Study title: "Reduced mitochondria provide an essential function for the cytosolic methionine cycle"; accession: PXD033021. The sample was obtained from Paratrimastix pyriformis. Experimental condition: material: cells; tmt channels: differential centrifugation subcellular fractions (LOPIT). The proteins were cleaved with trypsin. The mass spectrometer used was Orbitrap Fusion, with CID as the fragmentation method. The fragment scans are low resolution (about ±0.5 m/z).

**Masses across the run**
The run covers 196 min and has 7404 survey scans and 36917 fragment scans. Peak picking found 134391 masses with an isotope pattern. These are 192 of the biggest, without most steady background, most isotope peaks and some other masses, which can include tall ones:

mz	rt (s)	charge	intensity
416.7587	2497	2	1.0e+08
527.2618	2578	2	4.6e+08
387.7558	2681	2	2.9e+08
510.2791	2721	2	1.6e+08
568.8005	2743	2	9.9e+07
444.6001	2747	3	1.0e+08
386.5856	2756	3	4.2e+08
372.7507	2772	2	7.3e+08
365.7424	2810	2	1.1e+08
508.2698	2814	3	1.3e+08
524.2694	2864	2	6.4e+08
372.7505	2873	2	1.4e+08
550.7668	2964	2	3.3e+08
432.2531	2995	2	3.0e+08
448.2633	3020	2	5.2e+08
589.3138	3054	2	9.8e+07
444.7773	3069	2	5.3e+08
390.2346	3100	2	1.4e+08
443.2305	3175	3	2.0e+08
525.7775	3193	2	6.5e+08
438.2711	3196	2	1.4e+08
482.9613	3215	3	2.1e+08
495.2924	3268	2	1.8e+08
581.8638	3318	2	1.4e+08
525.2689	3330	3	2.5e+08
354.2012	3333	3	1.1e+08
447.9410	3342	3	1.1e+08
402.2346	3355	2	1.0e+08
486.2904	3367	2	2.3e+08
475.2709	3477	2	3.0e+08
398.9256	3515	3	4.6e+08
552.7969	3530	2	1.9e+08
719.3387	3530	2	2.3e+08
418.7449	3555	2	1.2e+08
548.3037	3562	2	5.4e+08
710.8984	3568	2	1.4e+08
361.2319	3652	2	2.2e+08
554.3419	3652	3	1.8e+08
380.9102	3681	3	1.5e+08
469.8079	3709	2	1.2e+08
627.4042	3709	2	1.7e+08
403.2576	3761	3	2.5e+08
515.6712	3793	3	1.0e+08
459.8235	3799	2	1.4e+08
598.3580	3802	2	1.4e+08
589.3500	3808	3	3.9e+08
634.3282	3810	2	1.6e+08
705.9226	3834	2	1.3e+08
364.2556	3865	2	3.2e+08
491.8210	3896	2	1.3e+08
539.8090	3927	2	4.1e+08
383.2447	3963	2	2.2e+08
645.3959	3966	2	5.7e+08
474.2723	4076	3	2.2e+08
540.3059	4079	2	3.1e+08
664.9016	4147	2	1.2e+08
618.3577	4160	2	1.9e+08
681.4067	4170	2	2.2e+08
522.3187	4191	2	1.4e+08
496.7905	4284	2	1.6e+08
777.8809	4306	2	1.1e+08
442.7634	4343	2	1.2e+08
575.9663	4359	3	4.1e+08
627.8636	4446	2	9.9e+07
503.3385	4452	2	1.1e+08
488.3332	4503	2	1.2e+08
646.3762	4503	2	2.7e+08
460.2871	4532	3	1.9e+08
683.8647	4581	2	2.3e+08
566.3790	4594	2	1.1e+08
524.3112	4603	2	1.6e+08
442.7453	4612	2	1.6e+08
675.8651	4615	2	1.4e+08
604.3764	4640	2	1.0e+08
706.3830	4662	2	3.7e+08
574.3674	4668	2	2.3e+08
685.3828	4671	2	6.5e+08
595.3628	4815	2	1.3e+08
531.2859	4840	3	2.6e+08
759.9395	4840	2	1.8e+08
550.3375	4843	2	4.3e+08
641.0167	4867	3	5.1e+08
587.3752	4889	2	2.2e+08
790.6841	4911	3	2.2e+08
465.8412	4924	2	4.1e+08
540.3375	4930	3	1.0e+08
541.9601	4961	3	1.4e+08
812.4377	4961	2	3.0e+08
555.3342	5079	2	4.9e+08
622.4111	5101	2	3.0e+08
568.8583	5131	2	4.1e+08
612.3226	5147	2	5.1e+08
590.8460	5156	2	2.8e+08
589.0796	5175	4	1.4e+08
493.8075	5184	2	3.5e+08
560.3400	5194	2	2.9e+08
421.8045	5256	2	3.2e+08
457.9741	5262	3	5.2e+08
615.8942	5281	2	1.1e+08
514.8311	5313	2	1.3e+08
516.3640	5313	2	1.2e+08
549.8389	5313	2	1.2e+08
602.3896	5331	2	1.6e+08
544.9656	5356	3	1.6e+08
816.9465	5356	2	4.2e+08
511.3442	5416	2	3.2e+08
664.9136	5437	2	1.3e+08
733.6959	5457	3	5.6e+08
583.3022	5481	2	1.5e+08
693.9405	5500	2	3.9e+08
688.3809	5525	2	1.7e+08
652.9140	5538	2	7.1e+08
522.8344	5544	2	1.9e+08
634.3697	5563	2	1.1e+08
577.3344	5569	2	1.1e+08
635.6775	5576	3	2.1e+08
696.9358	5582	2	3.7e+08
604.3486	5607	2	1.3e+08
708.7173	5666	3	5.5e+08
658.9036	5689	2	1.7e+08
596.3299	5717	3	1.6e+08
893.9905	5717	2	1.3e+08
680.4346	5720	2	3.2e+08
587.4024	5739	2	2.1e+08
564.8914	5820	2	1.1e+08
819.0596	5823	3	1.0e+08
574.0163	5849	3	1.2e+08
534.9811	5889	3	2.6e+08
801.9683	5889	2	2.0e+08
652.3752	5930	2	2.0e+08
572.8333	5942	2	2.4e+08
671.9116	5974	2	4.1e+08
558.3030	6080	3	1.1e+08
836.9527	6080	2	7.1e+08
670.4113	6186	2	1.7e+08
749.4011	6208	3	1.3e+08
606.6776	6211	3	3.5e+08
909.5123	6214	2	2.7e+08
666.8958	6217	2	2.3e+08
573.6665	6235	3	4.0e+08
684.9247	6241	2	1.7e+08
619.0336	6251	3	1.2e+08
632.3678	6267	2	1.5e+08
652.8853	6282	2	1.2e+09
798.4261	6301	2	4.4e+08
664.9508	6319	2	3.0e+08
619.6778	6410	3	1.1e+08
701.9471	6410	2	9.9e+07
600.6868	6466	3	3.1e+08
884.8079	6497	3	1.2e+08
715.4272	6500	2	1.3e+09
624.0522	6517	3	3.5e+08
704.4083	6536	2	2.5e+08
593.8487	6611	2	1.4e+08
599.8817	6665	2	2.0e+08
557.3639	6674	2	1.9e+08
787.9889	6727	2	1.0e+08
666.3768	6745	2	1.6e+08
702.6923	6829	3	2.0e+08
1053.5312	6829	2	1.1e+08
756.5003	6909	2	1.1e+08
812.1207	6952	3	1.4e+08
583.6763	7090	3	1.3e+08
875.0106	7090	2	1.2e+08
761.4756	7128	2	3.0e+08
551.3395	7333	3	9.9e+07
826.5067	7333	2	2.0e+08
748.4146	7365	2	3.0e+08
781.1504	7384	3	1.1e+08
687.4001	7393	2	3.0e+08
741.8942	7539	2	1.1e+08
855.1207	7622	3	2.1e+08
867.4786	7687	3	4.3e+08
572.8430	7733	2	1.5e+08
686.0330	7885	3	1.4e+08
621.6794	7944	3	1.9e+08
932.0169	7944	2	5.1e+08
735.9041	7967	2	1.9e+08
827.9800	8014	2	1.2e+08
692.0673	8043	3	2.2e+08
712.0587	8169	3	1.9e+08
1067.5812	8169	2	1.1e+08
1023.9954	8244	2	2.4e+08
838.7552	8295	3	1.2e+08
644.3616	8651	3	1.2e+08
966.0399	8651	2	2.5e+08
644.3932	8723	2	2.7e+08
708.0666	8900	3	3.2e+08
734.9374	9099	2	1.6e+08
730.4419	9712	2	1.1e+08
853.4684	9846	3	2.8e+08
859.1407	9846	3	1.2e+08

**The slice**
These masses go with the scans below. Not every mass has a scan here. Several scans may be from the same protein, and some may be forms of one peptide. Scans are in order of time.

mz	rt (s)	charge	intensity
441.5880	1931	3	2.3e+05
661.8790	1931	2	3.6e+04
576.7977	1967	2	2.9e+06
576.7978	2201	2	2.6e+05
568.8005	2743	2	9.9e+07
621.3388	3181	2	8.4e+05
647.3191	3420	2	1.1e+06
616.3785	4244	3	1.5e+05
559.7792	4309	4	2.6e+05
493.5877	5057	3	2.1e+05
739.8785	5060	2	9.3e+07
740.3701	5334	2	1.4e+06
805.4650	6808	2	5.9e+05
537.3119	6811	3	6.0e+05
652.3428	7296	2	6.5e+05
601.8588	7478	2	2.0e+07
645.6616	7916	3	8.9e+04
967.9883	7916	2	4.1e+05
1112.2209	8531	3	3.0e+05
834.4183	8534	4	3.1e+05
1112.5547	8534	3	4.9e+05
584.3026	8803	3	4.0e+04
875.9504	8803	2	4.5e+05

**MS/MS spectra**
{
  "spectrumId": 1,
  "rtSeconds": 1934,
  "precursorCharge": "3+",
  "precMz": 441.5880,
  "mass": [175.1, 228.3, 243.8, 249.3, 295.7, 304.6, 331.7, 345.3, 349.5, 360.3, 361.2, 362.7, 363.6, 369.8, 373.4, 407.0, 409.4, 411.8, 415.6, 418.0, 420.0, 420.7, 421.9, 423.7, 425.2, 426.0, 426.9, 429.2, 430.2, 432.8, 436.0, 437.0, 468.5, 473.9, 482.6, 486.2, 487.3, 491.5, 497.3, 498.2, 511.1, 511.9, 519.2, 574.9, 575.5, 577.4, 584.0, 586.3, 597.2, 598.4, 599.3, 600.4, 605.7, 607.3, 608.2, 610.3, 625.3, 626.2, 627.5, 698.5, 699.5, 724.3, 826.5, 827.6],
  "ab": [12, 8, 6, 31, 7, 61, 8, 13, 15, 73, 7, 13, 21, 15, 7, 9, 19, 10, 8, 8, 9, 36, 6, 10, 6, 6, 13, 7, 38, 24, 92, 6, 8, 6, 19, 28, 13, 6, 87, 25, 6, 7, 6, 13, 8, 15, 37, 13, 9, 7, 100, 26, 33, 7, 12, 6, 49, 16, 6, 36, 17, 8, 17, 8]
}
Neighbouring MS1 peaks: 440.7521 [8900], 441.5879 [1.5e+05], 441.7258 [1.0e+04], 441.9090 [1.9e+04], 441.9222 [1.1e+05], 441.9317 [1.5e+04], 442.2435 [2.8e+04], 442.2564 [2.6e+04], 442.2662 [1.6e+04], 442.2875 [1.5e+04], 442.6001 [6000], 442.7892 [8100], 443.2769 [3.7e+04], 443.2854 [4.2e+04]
Annotation: y1 (175.1), y4^2 (249.3), y3 (360.3), y3 iso1 (361.2), y6^2 (362.7), b2 (429.2), b3 (486.2), y4 (497.3), y4 iso1 (498.2), b9^2 (574.9), b4 (599.3), b4 iso1 (600.4), y5 (625.3), y5 iso1 (626.2), b5 (698.5), b5 iso1 (699.5), y6 (724.3), b6 (826.5), b6 iso1 (827.6)
Best match: (+229.16)-QAGLVQHGQR
Est. probability: 0.99
Source protein: Vacuolar proton pump subunit B (PAPYR_10012, A0ABQ8U8N5)

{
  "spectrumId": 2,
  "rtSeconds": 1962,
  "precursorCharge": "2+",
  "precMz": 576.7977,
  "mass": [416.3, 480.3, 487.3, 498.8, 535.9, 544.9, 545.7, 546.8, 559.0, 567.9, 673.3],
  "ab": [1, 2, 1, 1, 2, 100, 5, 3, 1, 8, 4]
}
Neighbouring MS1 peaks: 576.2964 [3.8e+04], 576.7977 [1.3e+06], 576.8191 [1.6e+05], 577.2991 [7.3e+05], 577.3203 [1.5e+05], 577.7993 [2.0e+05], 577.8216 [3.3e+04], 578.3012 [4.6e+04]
Annotation: y4 (480.3), precursor-H2O^2 (567.9), b5 (673.3)
Best match: (+229.16)-SAVGEGM(+15.99)TR
Est. probability: 0.90
Source protein: Vacuolar proton pump subunit B (PAPYR_10012, A0ABQ8U8N5)

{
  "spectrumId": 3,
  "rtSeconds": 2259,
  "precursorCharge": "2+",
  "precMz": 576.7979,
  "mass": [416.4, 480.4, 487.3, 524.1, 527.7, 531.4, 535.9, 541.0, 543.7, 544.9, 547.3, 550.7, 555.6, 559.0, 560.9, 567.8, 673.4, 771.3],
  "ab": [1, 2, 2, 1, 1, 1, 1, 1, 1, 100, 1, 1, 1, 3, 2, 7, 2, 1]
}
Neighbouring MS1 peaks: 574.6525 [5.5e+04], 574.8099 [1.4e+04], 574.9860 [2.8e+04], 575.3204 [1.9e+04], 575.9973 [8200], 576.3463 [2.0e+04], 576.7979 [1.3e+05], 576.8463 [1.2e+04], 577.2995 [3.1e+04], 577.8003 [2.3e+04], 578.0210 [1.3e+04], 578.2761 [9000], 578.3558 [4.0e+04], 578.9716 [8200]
Annotation: precursor-H2O^2 (567.8), b5 (673.4)
Best match: (+229.16)-SAVGEGM(+15.99)TR
Est. probability: 0.90
Source protein: Vacuolar proton pump subunit B (PAPYR_10012, A0ABQ8U8N5)

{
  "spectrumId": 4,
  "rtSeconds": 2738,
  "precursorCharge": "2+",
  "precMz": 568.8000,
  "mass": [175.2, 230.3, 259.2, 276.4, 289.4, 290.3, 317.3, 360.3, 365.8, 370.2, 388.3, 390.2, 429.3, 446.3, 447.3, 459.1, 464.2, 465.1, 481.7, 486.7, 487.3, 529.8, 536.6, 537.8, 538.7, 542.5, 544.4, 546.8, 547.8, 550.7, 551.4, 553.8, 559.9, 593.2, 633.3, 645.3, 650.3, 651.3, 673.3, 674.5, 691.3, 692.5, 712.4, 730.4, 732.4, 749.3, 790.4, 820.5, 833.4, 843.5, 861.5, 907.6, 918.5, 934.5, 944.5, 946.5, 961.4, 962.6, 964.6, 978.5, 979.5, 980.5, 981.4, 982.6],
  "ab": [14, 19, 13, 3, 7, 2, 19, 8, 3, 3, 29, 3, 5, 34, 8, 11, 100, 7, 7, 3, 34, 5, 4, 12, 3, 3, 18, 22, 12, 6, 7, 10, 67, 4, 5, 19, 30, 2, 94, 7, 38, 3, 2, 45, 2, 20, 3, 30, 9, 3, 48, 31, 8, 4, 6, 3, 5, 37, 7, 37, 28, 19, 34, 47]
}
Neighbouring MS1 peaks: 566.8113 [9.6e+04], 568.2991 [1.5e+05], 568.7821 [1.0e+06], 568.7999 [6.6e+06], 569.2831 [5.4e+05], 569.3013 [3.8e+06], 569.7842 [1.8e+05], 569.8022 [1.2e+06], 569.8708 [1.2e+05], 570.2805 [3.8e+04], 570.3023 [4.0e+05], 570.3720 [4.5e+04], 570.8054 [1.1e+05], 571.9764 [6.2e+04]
Annotation: y1 (175.2), y2-NH3 (259.2), y2 (276.4), a1 (289.4), b1 (317.3), a2 (360.3), b2-H2O (370.2), b2 (388.3), y3-NH3 (390.2), y4 (464.2), y4 iso1 (465.1), b3 (487.3), b4 (544.4), precursor-H2O^2 (559.9), y6-NH3 (633.3), y6 (650.3), y6 iso1 (651.3), b5 (673.3), b6-H2O (712.4), b6 (730.4), y7-NH3 (732.4), y7 (749.3), y8 (820.5), b7-H2O (843.5), b7 (861.5), a8 (934.5), b8-H2O (944.5), b8 (962.6)
Best match: (+229.16)-SAVGEGMTR
Est. probability: 0.99
Source protein: Vacuolar proton pump subunit B (PAPYR_10012, A0ABQ8U8N5)

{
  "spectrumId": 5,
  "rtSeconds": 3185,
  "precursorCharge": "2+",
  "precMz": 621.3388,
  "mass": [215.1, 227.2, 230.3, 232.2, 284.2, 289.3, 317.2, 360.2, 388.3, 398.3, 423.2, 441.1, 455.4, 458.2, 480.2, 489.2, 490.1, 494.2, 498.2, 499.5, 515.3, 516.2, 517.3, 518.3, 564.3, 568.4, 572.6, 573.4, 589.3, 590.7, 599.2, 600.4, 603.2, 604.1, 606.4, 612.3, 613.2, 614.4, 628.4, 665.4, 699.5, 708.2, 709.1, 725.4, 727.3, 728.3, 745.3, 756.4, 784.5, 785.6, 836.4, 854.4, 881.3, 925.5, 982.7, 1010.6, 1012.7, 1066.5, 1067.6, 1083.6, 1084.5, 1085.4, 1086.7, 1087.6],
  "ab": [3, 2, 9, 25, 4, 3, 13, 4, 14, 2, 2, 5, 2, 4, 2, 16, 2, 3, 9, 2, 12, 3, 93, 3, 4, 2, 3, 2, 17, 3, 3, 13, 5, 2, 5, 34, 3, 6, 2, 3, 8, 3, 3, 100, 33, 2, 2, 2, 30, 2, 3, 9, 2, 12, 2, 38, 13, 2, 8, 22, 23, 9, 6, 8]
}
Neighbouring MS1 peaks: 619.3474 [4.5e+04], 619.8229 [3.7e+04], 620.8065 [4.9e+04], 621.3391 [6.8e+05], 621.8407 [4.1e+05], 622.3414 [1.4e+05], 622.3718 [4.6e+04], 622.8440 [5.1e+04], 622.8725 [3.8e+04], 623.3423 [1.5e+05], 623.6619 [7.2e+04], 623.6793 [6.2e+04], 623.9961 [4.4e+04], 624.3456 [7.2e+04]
Annotation: y2-NH3 (215.1), y2 (232.2), a1 (289.3), b1 (317.2), a2 (360.2), b2 (388.3), y4 (458.2), a3 (489.2), y5 (515.3), y5 iso1 (516.2), b3 (517.3), b3 iso1 (518.3), precursor-H2O^2 (612.3), b4 (614.4), y6 (628.4), a5 (699.5), y7 (725.4), b5 (727.3), b5 iso1 (728.3), b6 (784.5), b6 iso1 (785.6), y8-H2O (836.4), y8 (854.4), y9 (925.5), b8 (1010.6), b9 (1067.6)
Best match: (+229.16)-SAEPLGPEGR
Est. probability: 0.99
Source protein: CSC1/OSCA1-like cytosolic domain-containing protein (PAPYR_7251, A0ABQ8UG22)

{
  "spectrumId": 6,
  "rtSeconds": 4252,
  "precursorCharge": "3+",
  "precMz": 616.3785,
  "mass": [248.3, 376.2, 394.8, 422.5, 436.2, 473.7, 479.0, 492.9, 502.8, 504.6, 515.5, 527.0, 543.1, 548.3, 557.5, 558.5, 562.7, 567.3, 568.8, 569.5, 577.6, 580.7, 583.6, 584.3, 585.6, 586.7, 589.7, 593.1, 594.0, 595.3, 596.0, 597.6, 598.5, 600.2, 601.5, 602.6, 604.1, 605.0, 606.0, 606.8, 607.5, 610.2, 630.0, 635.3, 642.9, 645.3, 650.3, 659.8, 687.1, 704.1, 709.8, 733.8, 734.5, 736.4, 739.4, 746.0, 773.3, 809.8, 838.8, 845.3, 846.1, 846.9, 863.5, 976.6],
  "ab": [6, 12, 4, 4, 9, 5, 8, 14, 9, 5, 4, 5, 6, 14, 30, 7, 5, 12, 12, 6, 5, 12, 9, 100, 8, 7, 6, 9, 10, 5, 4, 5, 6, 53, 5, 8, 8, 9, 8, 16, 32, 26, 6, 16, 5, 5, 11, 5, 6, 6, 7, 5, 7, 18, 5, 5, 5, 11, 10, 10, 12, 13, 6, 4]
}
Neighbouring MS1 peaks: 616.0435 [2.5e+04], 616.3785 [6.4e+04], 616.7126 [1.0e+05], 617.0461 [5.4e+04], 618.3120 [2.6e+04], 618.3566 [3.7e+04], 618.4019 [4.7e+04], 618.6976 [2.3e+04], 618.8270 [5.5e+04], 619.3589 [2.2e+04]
Annotation: y1 (376.2), b4^2 (436.2), b5^2 (492.9), y3 (548.3), b6^2 (557.5), b7^2 (606.8), y4 (635.3), b8^2 (650.3), y5 (734.5), b10^2 (736.4), y6 (863.5), y7 (976.6)
Best match: (+229.16)-K(+229.16)GQVLEVSGN(+0.98)K(+229.16)
Est. probability: 0.98
Source protein: Vacuolar proton pump subunit B (PAPYR_10012, A0ABQ8U8N5)

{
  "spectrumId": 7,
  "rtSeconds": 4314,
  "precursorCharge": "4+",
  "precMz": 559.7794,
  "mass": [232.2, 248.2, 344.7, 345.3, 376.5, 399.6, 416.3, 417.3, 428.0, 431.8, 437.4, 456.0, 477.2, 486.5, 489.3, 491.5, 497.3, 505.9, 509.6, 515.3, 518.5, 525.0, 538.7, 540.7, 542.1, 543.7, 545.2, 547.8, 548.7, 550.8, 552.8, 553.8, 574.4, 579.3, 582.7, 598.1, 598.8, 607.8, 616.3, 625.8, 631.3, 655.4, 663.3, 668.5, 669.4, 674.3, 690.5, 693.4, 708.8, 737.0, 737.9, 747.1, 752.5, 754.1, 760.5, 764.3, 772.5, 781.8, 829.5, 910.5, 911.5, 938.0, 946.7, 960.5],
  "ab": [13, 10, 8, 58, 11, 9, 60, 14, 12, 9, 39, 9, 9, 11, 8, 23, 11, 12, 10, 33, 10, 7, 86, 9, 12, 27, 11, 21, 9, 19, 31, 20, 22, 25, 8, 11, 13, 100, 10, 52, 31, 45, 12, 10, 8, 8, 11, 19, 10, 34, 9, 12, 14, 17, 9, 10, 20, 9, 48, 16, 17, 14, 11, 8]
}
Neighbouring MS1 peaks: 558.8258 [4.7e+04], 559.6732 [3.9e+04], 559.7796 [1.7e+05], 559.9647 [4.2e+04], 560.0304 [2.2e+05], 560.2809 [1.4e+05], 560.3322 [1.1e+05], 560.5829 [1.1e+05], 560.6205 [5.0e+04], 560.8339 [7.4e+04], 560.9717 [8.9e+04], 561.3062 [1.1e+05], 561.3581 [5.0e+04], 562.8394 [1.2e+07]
Annotation: y2 (232.2), y3 (345.3), y4 (416.3), y4 iso1 (417.3), y5 (579.3), b9^2 (598.8), b10^2 (655.4), y6 (693.4), b11^2 (737.0), b12^2 (772.5), b13^2 (829.5), b15^2 (946.7)
Best match: (+229.16)-NDHGDVSNQLYANYAIGR
Est. probability: 0.99
Source protein: Vacuolar proton pump subunit B (PAPYR_10012, A0ABQ8U8N5)

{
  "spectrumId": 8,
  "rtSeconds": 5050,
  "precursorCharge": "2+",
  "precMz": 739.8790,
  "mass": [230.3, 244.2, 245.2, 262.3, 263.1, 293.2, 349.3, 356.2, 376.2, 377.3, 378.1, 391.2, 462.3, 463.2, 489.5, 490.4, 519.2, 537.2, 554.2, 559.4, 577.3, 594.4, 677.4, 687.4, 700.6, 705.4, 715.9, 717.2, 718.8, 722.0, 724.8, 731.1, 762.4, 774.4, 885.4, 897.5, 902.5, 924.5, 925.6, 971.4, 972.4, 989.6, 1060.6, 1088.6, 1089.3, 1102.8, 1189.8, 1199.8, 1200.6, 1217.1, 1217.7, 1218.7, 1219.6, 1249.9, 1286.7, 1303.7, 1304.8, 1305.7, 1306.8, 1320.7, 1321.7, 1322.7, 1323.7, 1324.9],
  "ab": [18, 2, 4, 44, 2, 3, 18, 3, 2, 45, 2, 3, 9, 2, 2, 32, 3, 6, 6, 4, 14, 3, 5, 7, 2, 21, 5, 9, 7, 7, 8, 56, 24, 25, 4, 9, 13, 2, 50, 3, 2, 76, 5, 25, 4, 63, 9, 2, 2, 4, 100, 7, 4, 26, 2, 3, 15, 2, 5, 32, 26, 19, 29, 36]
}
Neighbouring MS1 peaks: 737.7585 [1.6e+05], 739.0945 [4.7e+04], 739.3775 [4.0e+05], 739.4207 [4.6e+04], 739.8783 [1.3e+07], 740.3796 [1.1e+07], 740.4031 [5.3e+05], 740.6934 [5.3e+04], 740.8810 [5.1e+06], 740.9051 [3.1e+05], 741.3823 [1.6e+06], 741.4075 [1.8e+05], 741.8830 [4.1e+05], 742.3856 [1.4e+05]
Annotation: y2-H2O (244.2), y2-NH3 (245.2), y2 (262.3), a1 (349.3), b1 (377.3), y3 (391.2), a2 (462.3), b2 (490.4), y4-NH3 (537.2), y4 (554.2), b3-H2O (559.4), b3 (577.3), a4 (677.4), b4-H2O (687.4), b4 (705.4), y5 (717.2), precursor-H2O^2 (731.1), b5 (762.4), y6 (774.4), y7-NH3 (885.4), a6 (897.5), y7 (902.5), b6 (925.6), y8-H2O (971.4), y8-H2O iso1 (972.4), y8 (989.6), a7 (1060.6), b7 (1088.6), y9 (1102.8), b8-H2O (1199.8), b8-NH3 (1200.6), b8 (1217.7), b8 iso1 (1218.7), b9-H2O (1286.7), b9 (1304.8), b9 iso1 (1305.7)
Best match: (+229.16)-FISQGYYESR
Est. probability: 0.99
Source protein: Vacuolar proton pump subunit B (PAPYR_10012, A0ABQ8U8N5)

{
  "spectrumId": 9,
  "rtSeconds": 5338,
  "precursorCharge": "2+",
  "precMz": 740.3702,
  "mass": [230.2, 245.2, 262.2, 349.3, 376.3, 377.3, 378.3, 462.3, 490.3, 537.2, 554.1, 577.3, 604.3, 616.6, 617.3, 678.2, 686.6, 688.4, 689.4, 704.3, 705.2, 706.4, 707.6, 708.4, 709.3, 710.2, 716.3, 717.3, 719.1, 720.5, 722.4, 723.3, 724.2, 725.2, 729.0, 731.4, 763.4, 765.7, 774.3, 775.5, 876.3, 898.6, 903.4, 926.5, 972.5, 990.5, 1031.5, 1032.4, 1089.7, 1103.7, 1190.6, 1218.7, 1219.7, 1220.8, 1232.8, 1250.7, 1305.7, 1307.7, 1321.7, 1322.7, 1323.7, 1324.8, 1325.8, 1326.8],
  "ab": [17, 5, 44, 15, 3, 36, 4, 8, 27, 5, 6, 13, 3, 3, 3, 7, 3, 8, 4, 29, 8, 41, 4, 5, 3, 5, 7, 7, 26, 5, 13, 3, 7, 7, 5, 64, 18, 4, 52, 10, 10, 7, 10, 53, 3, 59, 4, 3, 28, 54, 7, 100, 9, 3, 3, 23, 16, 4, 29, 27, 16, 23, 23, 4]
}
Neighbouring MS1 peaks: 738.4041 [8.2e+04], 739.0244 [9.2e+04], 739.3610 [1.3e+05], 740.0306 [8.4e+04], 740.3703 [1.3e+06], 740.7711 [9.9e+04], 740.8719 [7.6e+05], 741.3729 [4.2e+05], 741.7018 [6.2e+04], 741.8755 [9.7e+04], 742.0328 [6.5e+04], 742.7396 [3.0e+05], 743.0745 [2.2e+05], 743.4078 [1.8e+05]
Compared with scan 8, the neutral mass is about 0.98 Da heavier. The peaks in common include that scan's b1, b2, b3, y2, y4, y5 and y6.
Annotation: y2-NH3 (245.2), y2 (262.2), a1 (349.3), b1 (377.3), b1 iso1 (378.3), a2 (462.3), b2 (490.3), y4-NH3 (537.2), y4 (554.1), b3 (577.3), b4-H2O (688.4), b4 (706.4), y5 (717.3), precursor-H2O^2 (731.4), b5 (763.4), y6 (774.3), a6 (898.6), y7 (903.4), b6 (926.5), y8-H2O (972.5), y8 (990.5), b7 (1089.7), y9 (1103.7), a8 (1190.6), b8 (1218.7), b8 iso1 (1219.7), b9 (1305.7)
Best match: (+229.16)-FISQ(+0.98)GYYESR
Est. probability: 0.99
Source protein: Vacuolar proton pump subunit B (PAPYR_10012, A0ABQ8U8N5)

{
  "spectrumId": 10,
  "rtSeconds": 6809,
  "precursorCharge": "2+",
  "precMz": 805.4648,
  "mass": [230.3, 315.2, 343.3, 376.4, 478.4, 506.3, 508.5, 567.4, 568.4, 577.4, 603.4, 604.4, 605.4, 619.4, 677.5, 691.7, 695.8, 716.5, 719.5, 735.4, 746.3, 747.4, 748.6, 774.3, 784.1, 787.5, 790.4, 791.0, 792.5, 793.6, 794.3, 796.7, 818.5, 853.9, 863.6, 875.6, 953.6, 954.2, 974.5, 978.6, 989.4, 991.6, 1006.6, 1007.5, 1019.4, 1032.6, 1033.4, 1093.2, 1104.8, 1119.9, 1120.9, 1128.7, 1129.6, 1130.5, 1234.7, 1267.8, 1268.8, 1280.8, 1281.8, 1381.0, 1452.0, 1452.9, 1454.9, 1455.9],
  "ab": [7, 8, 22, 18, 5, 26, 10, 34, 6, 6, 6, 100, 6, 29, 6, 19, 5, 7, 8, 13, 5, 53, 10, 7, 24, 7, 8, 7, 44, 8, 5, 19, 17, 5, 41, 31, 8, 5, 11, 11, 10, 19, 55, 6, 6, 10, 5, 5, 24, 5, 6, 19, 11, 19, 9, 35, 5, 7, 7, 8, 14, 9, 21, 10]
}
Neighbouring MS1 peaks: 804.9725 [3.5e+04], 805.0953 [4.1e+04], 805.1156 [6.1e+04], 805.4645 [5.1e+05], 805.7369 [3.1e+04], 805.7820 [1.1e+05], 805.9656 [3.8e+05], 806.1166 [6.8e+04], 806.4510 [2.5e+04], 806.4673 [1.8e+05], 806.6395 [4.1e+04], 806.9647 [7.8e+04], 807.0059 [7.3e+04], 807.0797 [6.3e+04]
Annotation: a1 (315.2), b1 (343.3), y1 (376.4), a2 (478.4), b2 (506.3), y3 (604.4), y3 iso1 (605.4), b3 (619.4), a4 (719.5), y4 (735.4), b4 (747.4), b4 iso1 (748.6), y5 (792.5), y5 iso1 (793.6), precursor-H2O^2 (796.7), b5 (818.5), y6 (863.6), b6 (875.6), y7-NH3 (974.5), a7 (978.6), y7 (991.6), b7 (1006.6), b7 iso1 (1007.5), y8 (1104.8), b9 (1234.7), y9 (1267.8), y9 iso1 (1268.8)
Best match: (+229.16)-IYLQAGMPMK(+229.16)
Est. probability: 0.99
Source protein: Intraflagellar transport protein 122 homolog (PAPYR_6413, A0ABQ8UJX9)

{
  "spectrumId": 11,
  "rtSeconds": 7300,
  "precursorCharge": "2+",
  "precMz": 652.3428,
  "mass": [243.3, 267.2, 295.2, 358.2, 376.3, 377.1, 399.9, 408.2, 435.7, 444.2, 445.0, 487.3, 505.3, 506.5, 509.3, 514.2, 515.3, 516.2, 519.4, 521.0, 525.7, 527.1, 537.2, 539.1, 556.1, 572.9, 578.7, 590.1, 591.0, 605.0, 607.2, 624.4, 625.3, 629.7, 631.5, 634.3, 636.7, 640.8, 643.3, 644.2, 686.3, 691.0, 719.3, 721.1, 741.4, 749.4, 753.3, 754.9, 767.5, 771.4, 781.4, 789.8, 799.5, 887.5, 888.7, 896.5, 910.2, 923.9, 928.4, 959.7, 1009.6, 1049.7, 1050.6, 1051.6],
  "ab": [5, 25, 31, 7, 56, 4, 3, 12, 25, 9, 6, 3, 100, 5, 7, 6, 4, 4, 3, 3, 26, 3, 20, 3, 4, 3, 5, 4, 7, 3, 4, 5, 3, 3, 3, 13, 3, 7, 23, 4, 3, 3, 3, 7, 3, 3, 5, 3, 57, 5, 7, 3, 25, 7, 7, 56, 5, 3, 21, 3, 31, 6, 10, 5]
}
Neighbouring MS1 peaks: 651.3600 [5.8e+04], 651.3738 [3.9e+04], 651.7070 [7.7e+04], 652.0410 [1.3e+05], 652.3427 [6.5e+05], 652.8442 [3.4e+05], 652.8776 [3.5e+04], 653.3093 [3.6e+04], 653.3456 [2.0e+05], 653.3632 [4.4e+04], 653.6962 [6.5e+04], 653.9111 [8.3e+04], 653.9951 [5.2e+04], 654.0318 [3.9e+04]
Annotation: a2 (267.2), b2 (295.2), y1 (376.3), y1 iso1 (377.1), b3 (408.2), y2-H2O (487.3), y2 (505.3), b4-H2O (519.4), b4 (537.2), a5 (624.4), b5-H2O (634.3), precursor-H2O^2 (643.3), y4-H2O (749.4), y4 (767.5), a6 (771.4), b6-H2O (781.4), b6 (799.5), y5 (896.5), b7 (928.4), y6 (1009.6)
Best match: FFLEDFEK(+229.16)
Est. probability: 0.99
Source protein: Vacuolar proton pump subunit B (PAPYR_10012, A0ABQ8U8N5)

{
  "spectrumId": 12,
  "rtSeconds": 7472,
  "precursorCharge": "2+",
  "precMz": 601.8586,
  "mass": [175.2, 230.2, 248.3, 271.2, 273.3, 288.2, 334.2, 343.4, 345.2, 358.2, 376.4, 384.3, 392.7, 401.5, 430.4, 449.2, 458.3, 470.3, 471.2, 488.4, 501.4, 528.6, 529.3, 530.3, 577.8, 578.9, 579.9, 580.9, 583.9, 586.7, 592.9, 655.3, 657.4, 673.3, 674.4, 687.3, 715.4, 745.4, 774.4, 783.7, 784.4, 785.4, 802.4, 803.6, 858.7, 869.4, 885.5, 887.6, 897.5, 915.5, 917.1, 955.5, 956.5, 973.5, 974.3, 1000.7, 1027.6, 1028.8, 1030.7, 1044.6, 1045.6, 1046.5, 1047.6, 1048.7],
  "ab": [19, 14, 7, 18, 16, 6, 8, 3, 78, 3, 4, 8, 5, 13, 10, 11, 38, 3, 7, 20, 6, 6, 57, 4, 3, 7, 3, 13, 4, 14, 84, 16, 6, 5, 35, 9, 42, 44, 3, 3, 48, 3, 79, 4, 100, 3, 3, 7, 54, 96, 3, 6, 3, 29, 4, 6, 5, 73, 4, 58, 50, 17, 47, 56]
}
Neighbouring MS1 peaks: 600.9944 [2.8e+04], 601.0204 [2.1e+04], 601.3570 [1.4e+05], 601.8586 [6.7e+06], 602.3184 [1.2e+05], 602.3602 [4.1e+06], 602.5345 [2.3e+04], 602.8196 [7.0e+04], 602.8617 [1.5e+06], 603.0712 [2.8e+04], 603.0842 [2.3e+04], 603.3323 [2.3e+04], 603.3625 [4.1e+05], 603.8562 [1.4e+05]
Annotation: y1 (175.2), y2-NH3 (271.2), y2 (288.2), b1 (345.2), y3-NH3 (384.3), y3 (401.5), a2 (430.4), b2 (458.3), y4-H2O (470.3), y4 (488.4), a3 (501.4), b3 (529.3), b3 iso1 (530.3), precursor-H2O^2 (592.9), y5-NH3 (657.4), y5 (674.4), b4 (715.4), y6 (745.4), b5-H2O (784.4), b5-H2O iso1 (785.4), b5 (802.4), y7 (858.7), a6 (887.6), b6-H2O (897.5), b6 (915.5), a7 (1000.7)
Best match: (+229.16)-DLAWSLLR
Est. probability: 0.99
Source protein: Vacuolar proton pump subunit B (PAPYR_10012, A0ABQ8U8N5)

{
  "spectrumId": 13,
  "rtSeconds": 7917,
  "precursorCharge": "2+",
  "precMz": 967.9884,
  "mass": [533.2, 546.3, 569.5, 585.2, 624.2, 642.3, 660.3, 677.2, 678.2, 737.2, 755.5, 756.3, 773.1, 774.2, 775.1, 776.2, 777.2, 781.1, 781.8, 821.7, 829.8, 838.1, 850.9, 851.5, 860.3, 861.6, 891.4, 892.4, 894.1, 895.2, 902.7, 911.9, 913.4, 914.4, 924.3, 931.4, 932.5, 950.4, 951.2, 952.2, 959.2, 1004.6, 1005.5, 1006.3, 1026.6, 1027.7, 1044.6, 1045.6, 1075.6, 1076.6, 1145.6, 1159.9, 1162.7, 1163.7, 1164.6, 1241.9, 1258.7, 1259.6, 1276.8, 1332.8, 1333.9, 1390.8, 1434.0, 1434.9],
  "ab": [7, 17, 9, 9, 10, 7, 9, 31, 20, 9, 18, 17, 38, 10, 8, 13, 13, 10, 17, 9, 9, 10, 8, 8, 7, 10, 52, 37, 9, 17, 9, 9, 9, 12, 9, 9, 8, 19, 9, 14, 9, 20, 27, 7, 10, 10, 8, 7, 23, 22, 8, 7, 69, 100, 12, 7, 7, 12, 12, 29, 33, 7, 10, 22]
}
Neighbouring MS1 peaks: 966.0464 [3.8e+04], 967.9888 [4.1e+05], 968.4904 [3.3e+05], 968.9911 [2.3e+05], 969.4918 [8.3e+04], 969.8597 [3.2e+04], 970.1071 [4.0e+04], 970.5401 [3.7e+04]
Annotation: y5 (546.3), b5-H2O (585.2), b6-H2O (642.3), b6 (660.3), y6 (677.2), b7-H2O (755.5), y7 (776.2), y16^2 (838.1), b8 (860.3), y8 (891.4), y8 iso1 (892.4), b9-H2O (913.4), b9-NH3 (914.4), b9 (931.4), precursor-H2O^2 (959.2), y9 (1004.6), b10-H2O (1026.6), b10 (1044.6), y10 (1075.6), y11-NH3 (1145.6), y11 (1162.7), y13 (1332.8), y14 (1434.0)
Best match: EMIQTGISAIDVMNSVAR
Est. probability: 0.99
Source protein: Vacuolar proton pump subunit B (PAPYR_10012, A0ABQ8U8N5)

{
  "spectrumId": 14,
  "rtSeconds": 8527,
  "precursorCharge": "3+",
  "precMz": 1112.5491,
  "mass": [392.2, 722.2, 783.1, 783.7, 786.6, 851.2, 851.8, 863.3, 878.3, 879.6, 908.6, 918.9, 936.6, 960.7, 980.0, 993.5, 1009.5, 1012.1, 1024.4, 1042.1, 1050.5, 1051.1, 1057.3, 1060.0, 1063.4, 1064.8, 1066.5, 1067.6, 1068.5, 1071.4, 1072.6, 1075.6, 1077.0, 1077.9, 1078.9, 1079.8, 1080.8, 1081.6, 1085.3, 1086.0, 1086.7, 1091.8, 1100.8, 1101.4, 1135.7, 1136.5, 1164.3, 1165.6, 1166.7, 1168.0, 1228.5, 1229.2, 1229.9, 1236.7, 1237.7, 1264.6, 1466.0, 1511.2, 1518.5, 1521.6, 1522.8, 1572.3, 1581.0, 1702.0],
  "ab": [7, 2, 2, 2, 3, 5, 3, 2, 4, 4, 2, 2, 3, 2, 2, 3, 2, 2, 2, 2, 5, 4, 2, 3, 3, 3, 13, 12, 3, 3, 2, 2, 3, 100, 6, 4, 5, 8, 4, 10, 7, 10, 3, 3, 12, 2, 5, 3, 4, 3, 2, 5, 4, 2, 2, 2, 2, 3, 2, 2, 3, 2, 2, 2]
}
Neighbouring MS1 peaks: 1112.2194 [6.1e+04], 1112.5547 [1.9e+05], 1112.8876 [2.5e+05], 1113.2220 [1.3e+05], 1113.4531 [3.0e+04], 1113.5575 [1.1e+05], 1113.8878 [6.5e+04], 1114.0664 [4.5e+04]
Annotation: b5^2 (392.2), y8 (878.3), b15^2 (936.6), b16^2 (993.5), y9 (1009.5), b17^2 (1050.5), y10 (1066.5), b18-NH3^2 (1077.9), b18^2 (1086.0), b19^2 (1135.7), b20^2 (1164.3), y11 (1165.6), b21^2 (1229.9), y12 (1236.7), y12 iso1 (1237.7), y15 (1521.6), b28-H2O^2 (1572.3)
Best match: (+229.16)-ANRPDQ(+0.98)SLSMLEELGNNAVGMSQFAQAAR
Est. probability: 0.55
Runners-up: (+229.16)-AN(+0.98)RPDQSLSMLEELGNNAVGMSQFAQAAR [0.15]; (+229.16)-ANRPDQSLSMLEELGN(+0.98)NAVGMSQFAQAAR [0.10]; (+229.16)-ANRPDQSLSMLEELGNN(+0.98)AVGMSQFAQAAR [0.05]
The fragments leave the site open.
Source protein: Intraflagellar transport protein 122 homolog (PAPYR_6413, A0ABQ8UJX9)

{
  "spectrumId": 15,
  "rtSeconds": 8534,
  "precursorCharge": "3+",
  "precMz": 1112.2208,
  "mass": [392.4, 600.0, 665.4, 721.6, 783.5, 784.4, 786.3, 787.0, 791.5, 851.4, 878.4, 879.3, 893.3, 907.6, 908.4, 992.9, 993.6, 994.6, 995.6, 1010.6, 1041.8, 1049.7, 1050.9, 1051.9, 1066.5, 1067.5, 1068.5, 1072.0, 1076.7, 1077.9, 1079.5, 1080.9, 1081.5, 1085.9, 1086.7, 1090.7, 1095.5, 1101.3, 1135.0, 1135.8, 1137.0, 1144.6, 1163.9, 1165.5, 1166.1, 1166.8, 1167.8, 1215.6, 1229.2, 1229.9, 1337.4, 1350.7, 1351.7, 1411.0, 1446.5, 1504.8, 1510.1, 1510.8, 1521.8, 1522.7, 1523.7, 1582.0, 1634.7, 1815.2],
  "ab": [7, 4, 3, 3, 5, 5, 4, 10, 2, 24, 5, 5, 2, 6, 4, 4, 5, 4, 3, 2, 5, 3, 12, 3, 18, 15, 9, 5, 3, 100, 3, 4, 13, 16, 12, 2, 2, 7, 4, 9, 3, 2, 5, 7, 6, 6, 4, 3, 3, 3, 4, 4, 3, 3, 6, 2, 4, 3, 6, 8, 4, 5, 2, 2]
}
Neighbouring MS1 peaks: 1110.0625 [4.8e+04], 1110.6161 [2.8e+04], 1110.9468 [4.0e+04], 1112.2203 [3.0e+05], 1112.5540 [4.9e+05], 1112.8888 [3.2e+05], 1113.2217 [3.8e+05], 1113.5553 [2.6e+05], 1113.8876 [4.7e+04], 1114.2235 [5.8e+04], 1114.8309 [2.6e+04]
Annotation: b5^2 (392.4), b9^2 (600.0), b10^2 (665.4), b5 (783.5), y7 (791.5), b13^2 (851.4), y8 (878.4), b14^2 (907.6), b16^2 (992.9), y10 (1066.5), y10 iso1 (1067.5), b18^2 (1085.9), b19^2 (1135.0), b20^2 (1163.9), y11 (1165.5), b21^2 (1229.2), y13 (1350.7), y13 iso1 (1351.7), y15 (1521.8), y16 (1634.7)
Best match: (+229.16)-ANRPDQSLSMLEELGNNAVGMSQFAQAAR
Est. probability: 0.99
Source protein: Intraflagellar transport protein 122 homolog (PAPYR_6413, A0ABQ8UJX9)

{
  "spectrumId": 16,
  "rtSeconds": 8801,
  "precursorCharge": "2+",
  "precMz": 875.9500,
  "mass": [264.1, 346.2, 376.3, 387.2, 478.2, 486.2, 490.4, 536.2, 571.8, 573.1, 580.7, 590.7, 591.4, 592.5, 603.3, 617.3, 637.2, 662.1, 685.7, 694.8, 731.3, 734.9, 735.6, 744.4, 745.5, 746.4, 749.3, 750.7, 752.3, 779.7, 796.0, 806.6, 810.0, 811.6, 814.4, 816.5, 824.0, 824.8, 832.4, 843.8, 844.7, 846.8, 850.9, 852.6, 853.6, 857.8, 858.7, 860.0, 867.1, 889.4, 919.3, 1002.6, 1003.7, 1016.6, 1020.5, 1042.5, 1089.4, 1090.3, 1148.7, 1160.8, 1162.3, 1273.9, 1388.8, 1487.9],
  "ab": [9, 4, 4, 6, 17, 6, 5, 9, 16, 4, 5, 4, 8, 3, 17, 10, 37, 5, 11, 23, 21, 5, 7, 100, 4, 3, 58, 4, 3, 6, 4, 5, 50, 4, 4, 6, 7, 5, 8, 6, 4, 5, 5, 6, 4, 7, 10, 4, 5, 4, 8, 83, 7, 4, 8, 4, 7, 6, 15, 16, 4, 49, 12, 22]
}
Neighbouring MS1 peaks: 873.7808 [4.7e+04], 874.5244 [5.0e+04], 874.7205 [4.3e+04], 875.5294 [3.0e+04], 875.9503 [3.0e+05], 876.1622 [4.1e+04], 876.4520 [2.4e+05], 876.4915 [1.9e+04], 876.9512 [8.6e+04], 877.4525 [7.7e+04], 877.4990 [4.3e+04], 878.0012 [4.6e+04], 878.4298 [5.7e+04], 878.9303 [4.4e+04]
Annotation: y2 (264.1), y3-NH3 (346.2), y4 (478.2), b2 (490.4), y5 (591.4), y5 iso1 (592.5), b3 (603.3), y6 (662.1), b4 (731.3), y7 (749.3), b5-H2O (814.4), b5 (832.4), precursor-H2O^2 (867.1), b6 (889.4), y9 (919.3), b7 (1002.6), b7 iso1 (1003.7), y10 (1020.5), b8 (1089.4), b8 iso1 (1090.3), y11 (1148.7), b9 (1160.8), b10 (1273.9), b11 (1388.8), b12 (1487.9)
Best match: (+229.16)-EMIQTGISAIDVMN
Est. probability: 0.99
Source protein: Vacuolar proton pump subunit B (PAPYR_10012, A0ABQ8U8N5)

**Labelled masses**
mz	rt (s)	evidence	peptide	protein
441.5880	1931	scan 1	(+229.16)-QAGLVQHGQR	Vacuolar proton pump subunit B (A0ABQ8U8N5)
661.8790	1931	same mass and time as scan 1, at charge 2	(+229.16)-QAGLVQHGQR	Vacuolar proton pump subunit B (A0ABQ8U8N5)
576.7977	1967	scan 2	(+229.16)-SAVGEGM(+15.99)TR	Vacuolar proton pump subunit B (A0ABQ8U8N5)
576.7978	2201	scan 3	(+229.16)-SAVGEGM(+15.99)TR	Vacuolar proton pump subunit B (A0ABQ8U8N5)
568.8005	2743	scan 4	(+229.16)-SAVGEGMTR	Vacuolar proton pump subunit B (A0ABQ8U8N5)
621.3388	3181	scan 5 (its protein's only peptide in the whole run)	(+229.16)-SAEPLGPEGR	CSC1/OSCA1-like cytosolic domain-containing protein (A0ABQ8UG22) (rests on one peptide)
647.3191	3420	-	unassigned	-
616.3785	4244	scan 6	(+229.16)-K(+229.16)GQVLEVSGN(+0.98)K(+229.16)	Vacuolar proton pump subunit B (A0ABQ8U8N5)
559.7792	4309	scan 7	(+229.16)-NDHGDVSNQLYANYAIGR	Vacuolar proton pump subunit B (A0ABQ8U8N5)
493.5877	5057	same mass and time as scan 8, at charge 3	(+229.16)-FISQGYYESR	Vacuolar proton pump subunit B (A0ABQ8U8N5)
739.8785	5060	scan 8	(+229.16)-FISQGYYESR	Vacuolar proton pump subunit B (A0ABQ8U8N5)
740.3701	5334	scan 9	(+229.16)-FISQ(+0.98)GYYESR	Vacuolar proton pump subunit B (A0ABQ8U8N5)
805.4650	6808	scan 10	(+229.16)-IYLQAGMPMK(+229.16)	Intraflagellar transport protein 122 homolog (A0ABQ8UJX9)
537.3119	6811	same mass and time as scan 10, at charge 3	(+229.16)-IYLQAGMPMK(+229.16)	Intraflagellar transport protein 122 homolog (A0ABQ8UJX9)
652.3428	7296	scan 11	FFLEDFEK(+229.16)	Vacuolar proton pump subunit B (A0ABQ8U8N5)
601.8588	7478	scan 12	(+229.16)-DLAWSLLR	Vacuolar proton pump subunit B (A0ABQ8U8N5)
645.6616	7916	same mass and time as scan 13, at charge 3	EMIQTGISAIDVMNSVAR	Vacuolar proton pump subunit B (A0ABQ8U8N5)
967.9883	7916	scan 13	EMIQTGISAIDVMNSVAR	Vacuolar proton pump subunit B (A0ABQ8U8N5)
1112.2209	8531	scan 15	(+229.16)-ANRPDQSLSMLEELGNNAVGMSQFAQAAR	Intraflagellar transport protein 122 homolog (A0ABQ8UJX9)
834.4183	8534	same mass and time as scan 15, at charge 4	(+229.16)-ANRPDQSLSMLEELGNNAVGMSQFAQAAR	Intraflagellar transport protein 122 homolog (A0ABQ8UJX9)
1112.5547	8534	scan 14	(+229.16)-ANRPDQ(+0.98)SLSMLEELGNNAVGMSQFAQAAR (site uncertain)	Intraflagellar transport protein 122 homolog (A0ABQ8UJX9)
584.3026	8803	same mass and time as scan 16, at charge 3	(+229.16)-EMIQTGISAIDVMN	Vacuolar proton pump subunit B (A0ABQ8U8N5)
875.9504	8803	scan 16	(+229.16)-EMIQTGISAIDVMN	Vacuolar proton pump subunit B (A0ABQ8U8N5)

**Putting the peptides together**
- Scans 1, 2, 3, 4, 6, 7, 8, 9, 11, 12, 13 and 16: 9 peptides of Vacuolar proton pump subunit B (PAPYR_10012, A0ABQ8U8N5). These scans cover residues 41-51, 126-143, 167-176, 200-207, 361-387, 419-428 and 435-442 of its 470 residues.
- Scans 10, 14 and 15: 2 peptides of Intraflagellar transport protein 122 homolog (PAPYR_6413, A0ABQ8UJX9). These scans cover residues 891-900 and 1028-1056 of its 1495 residues.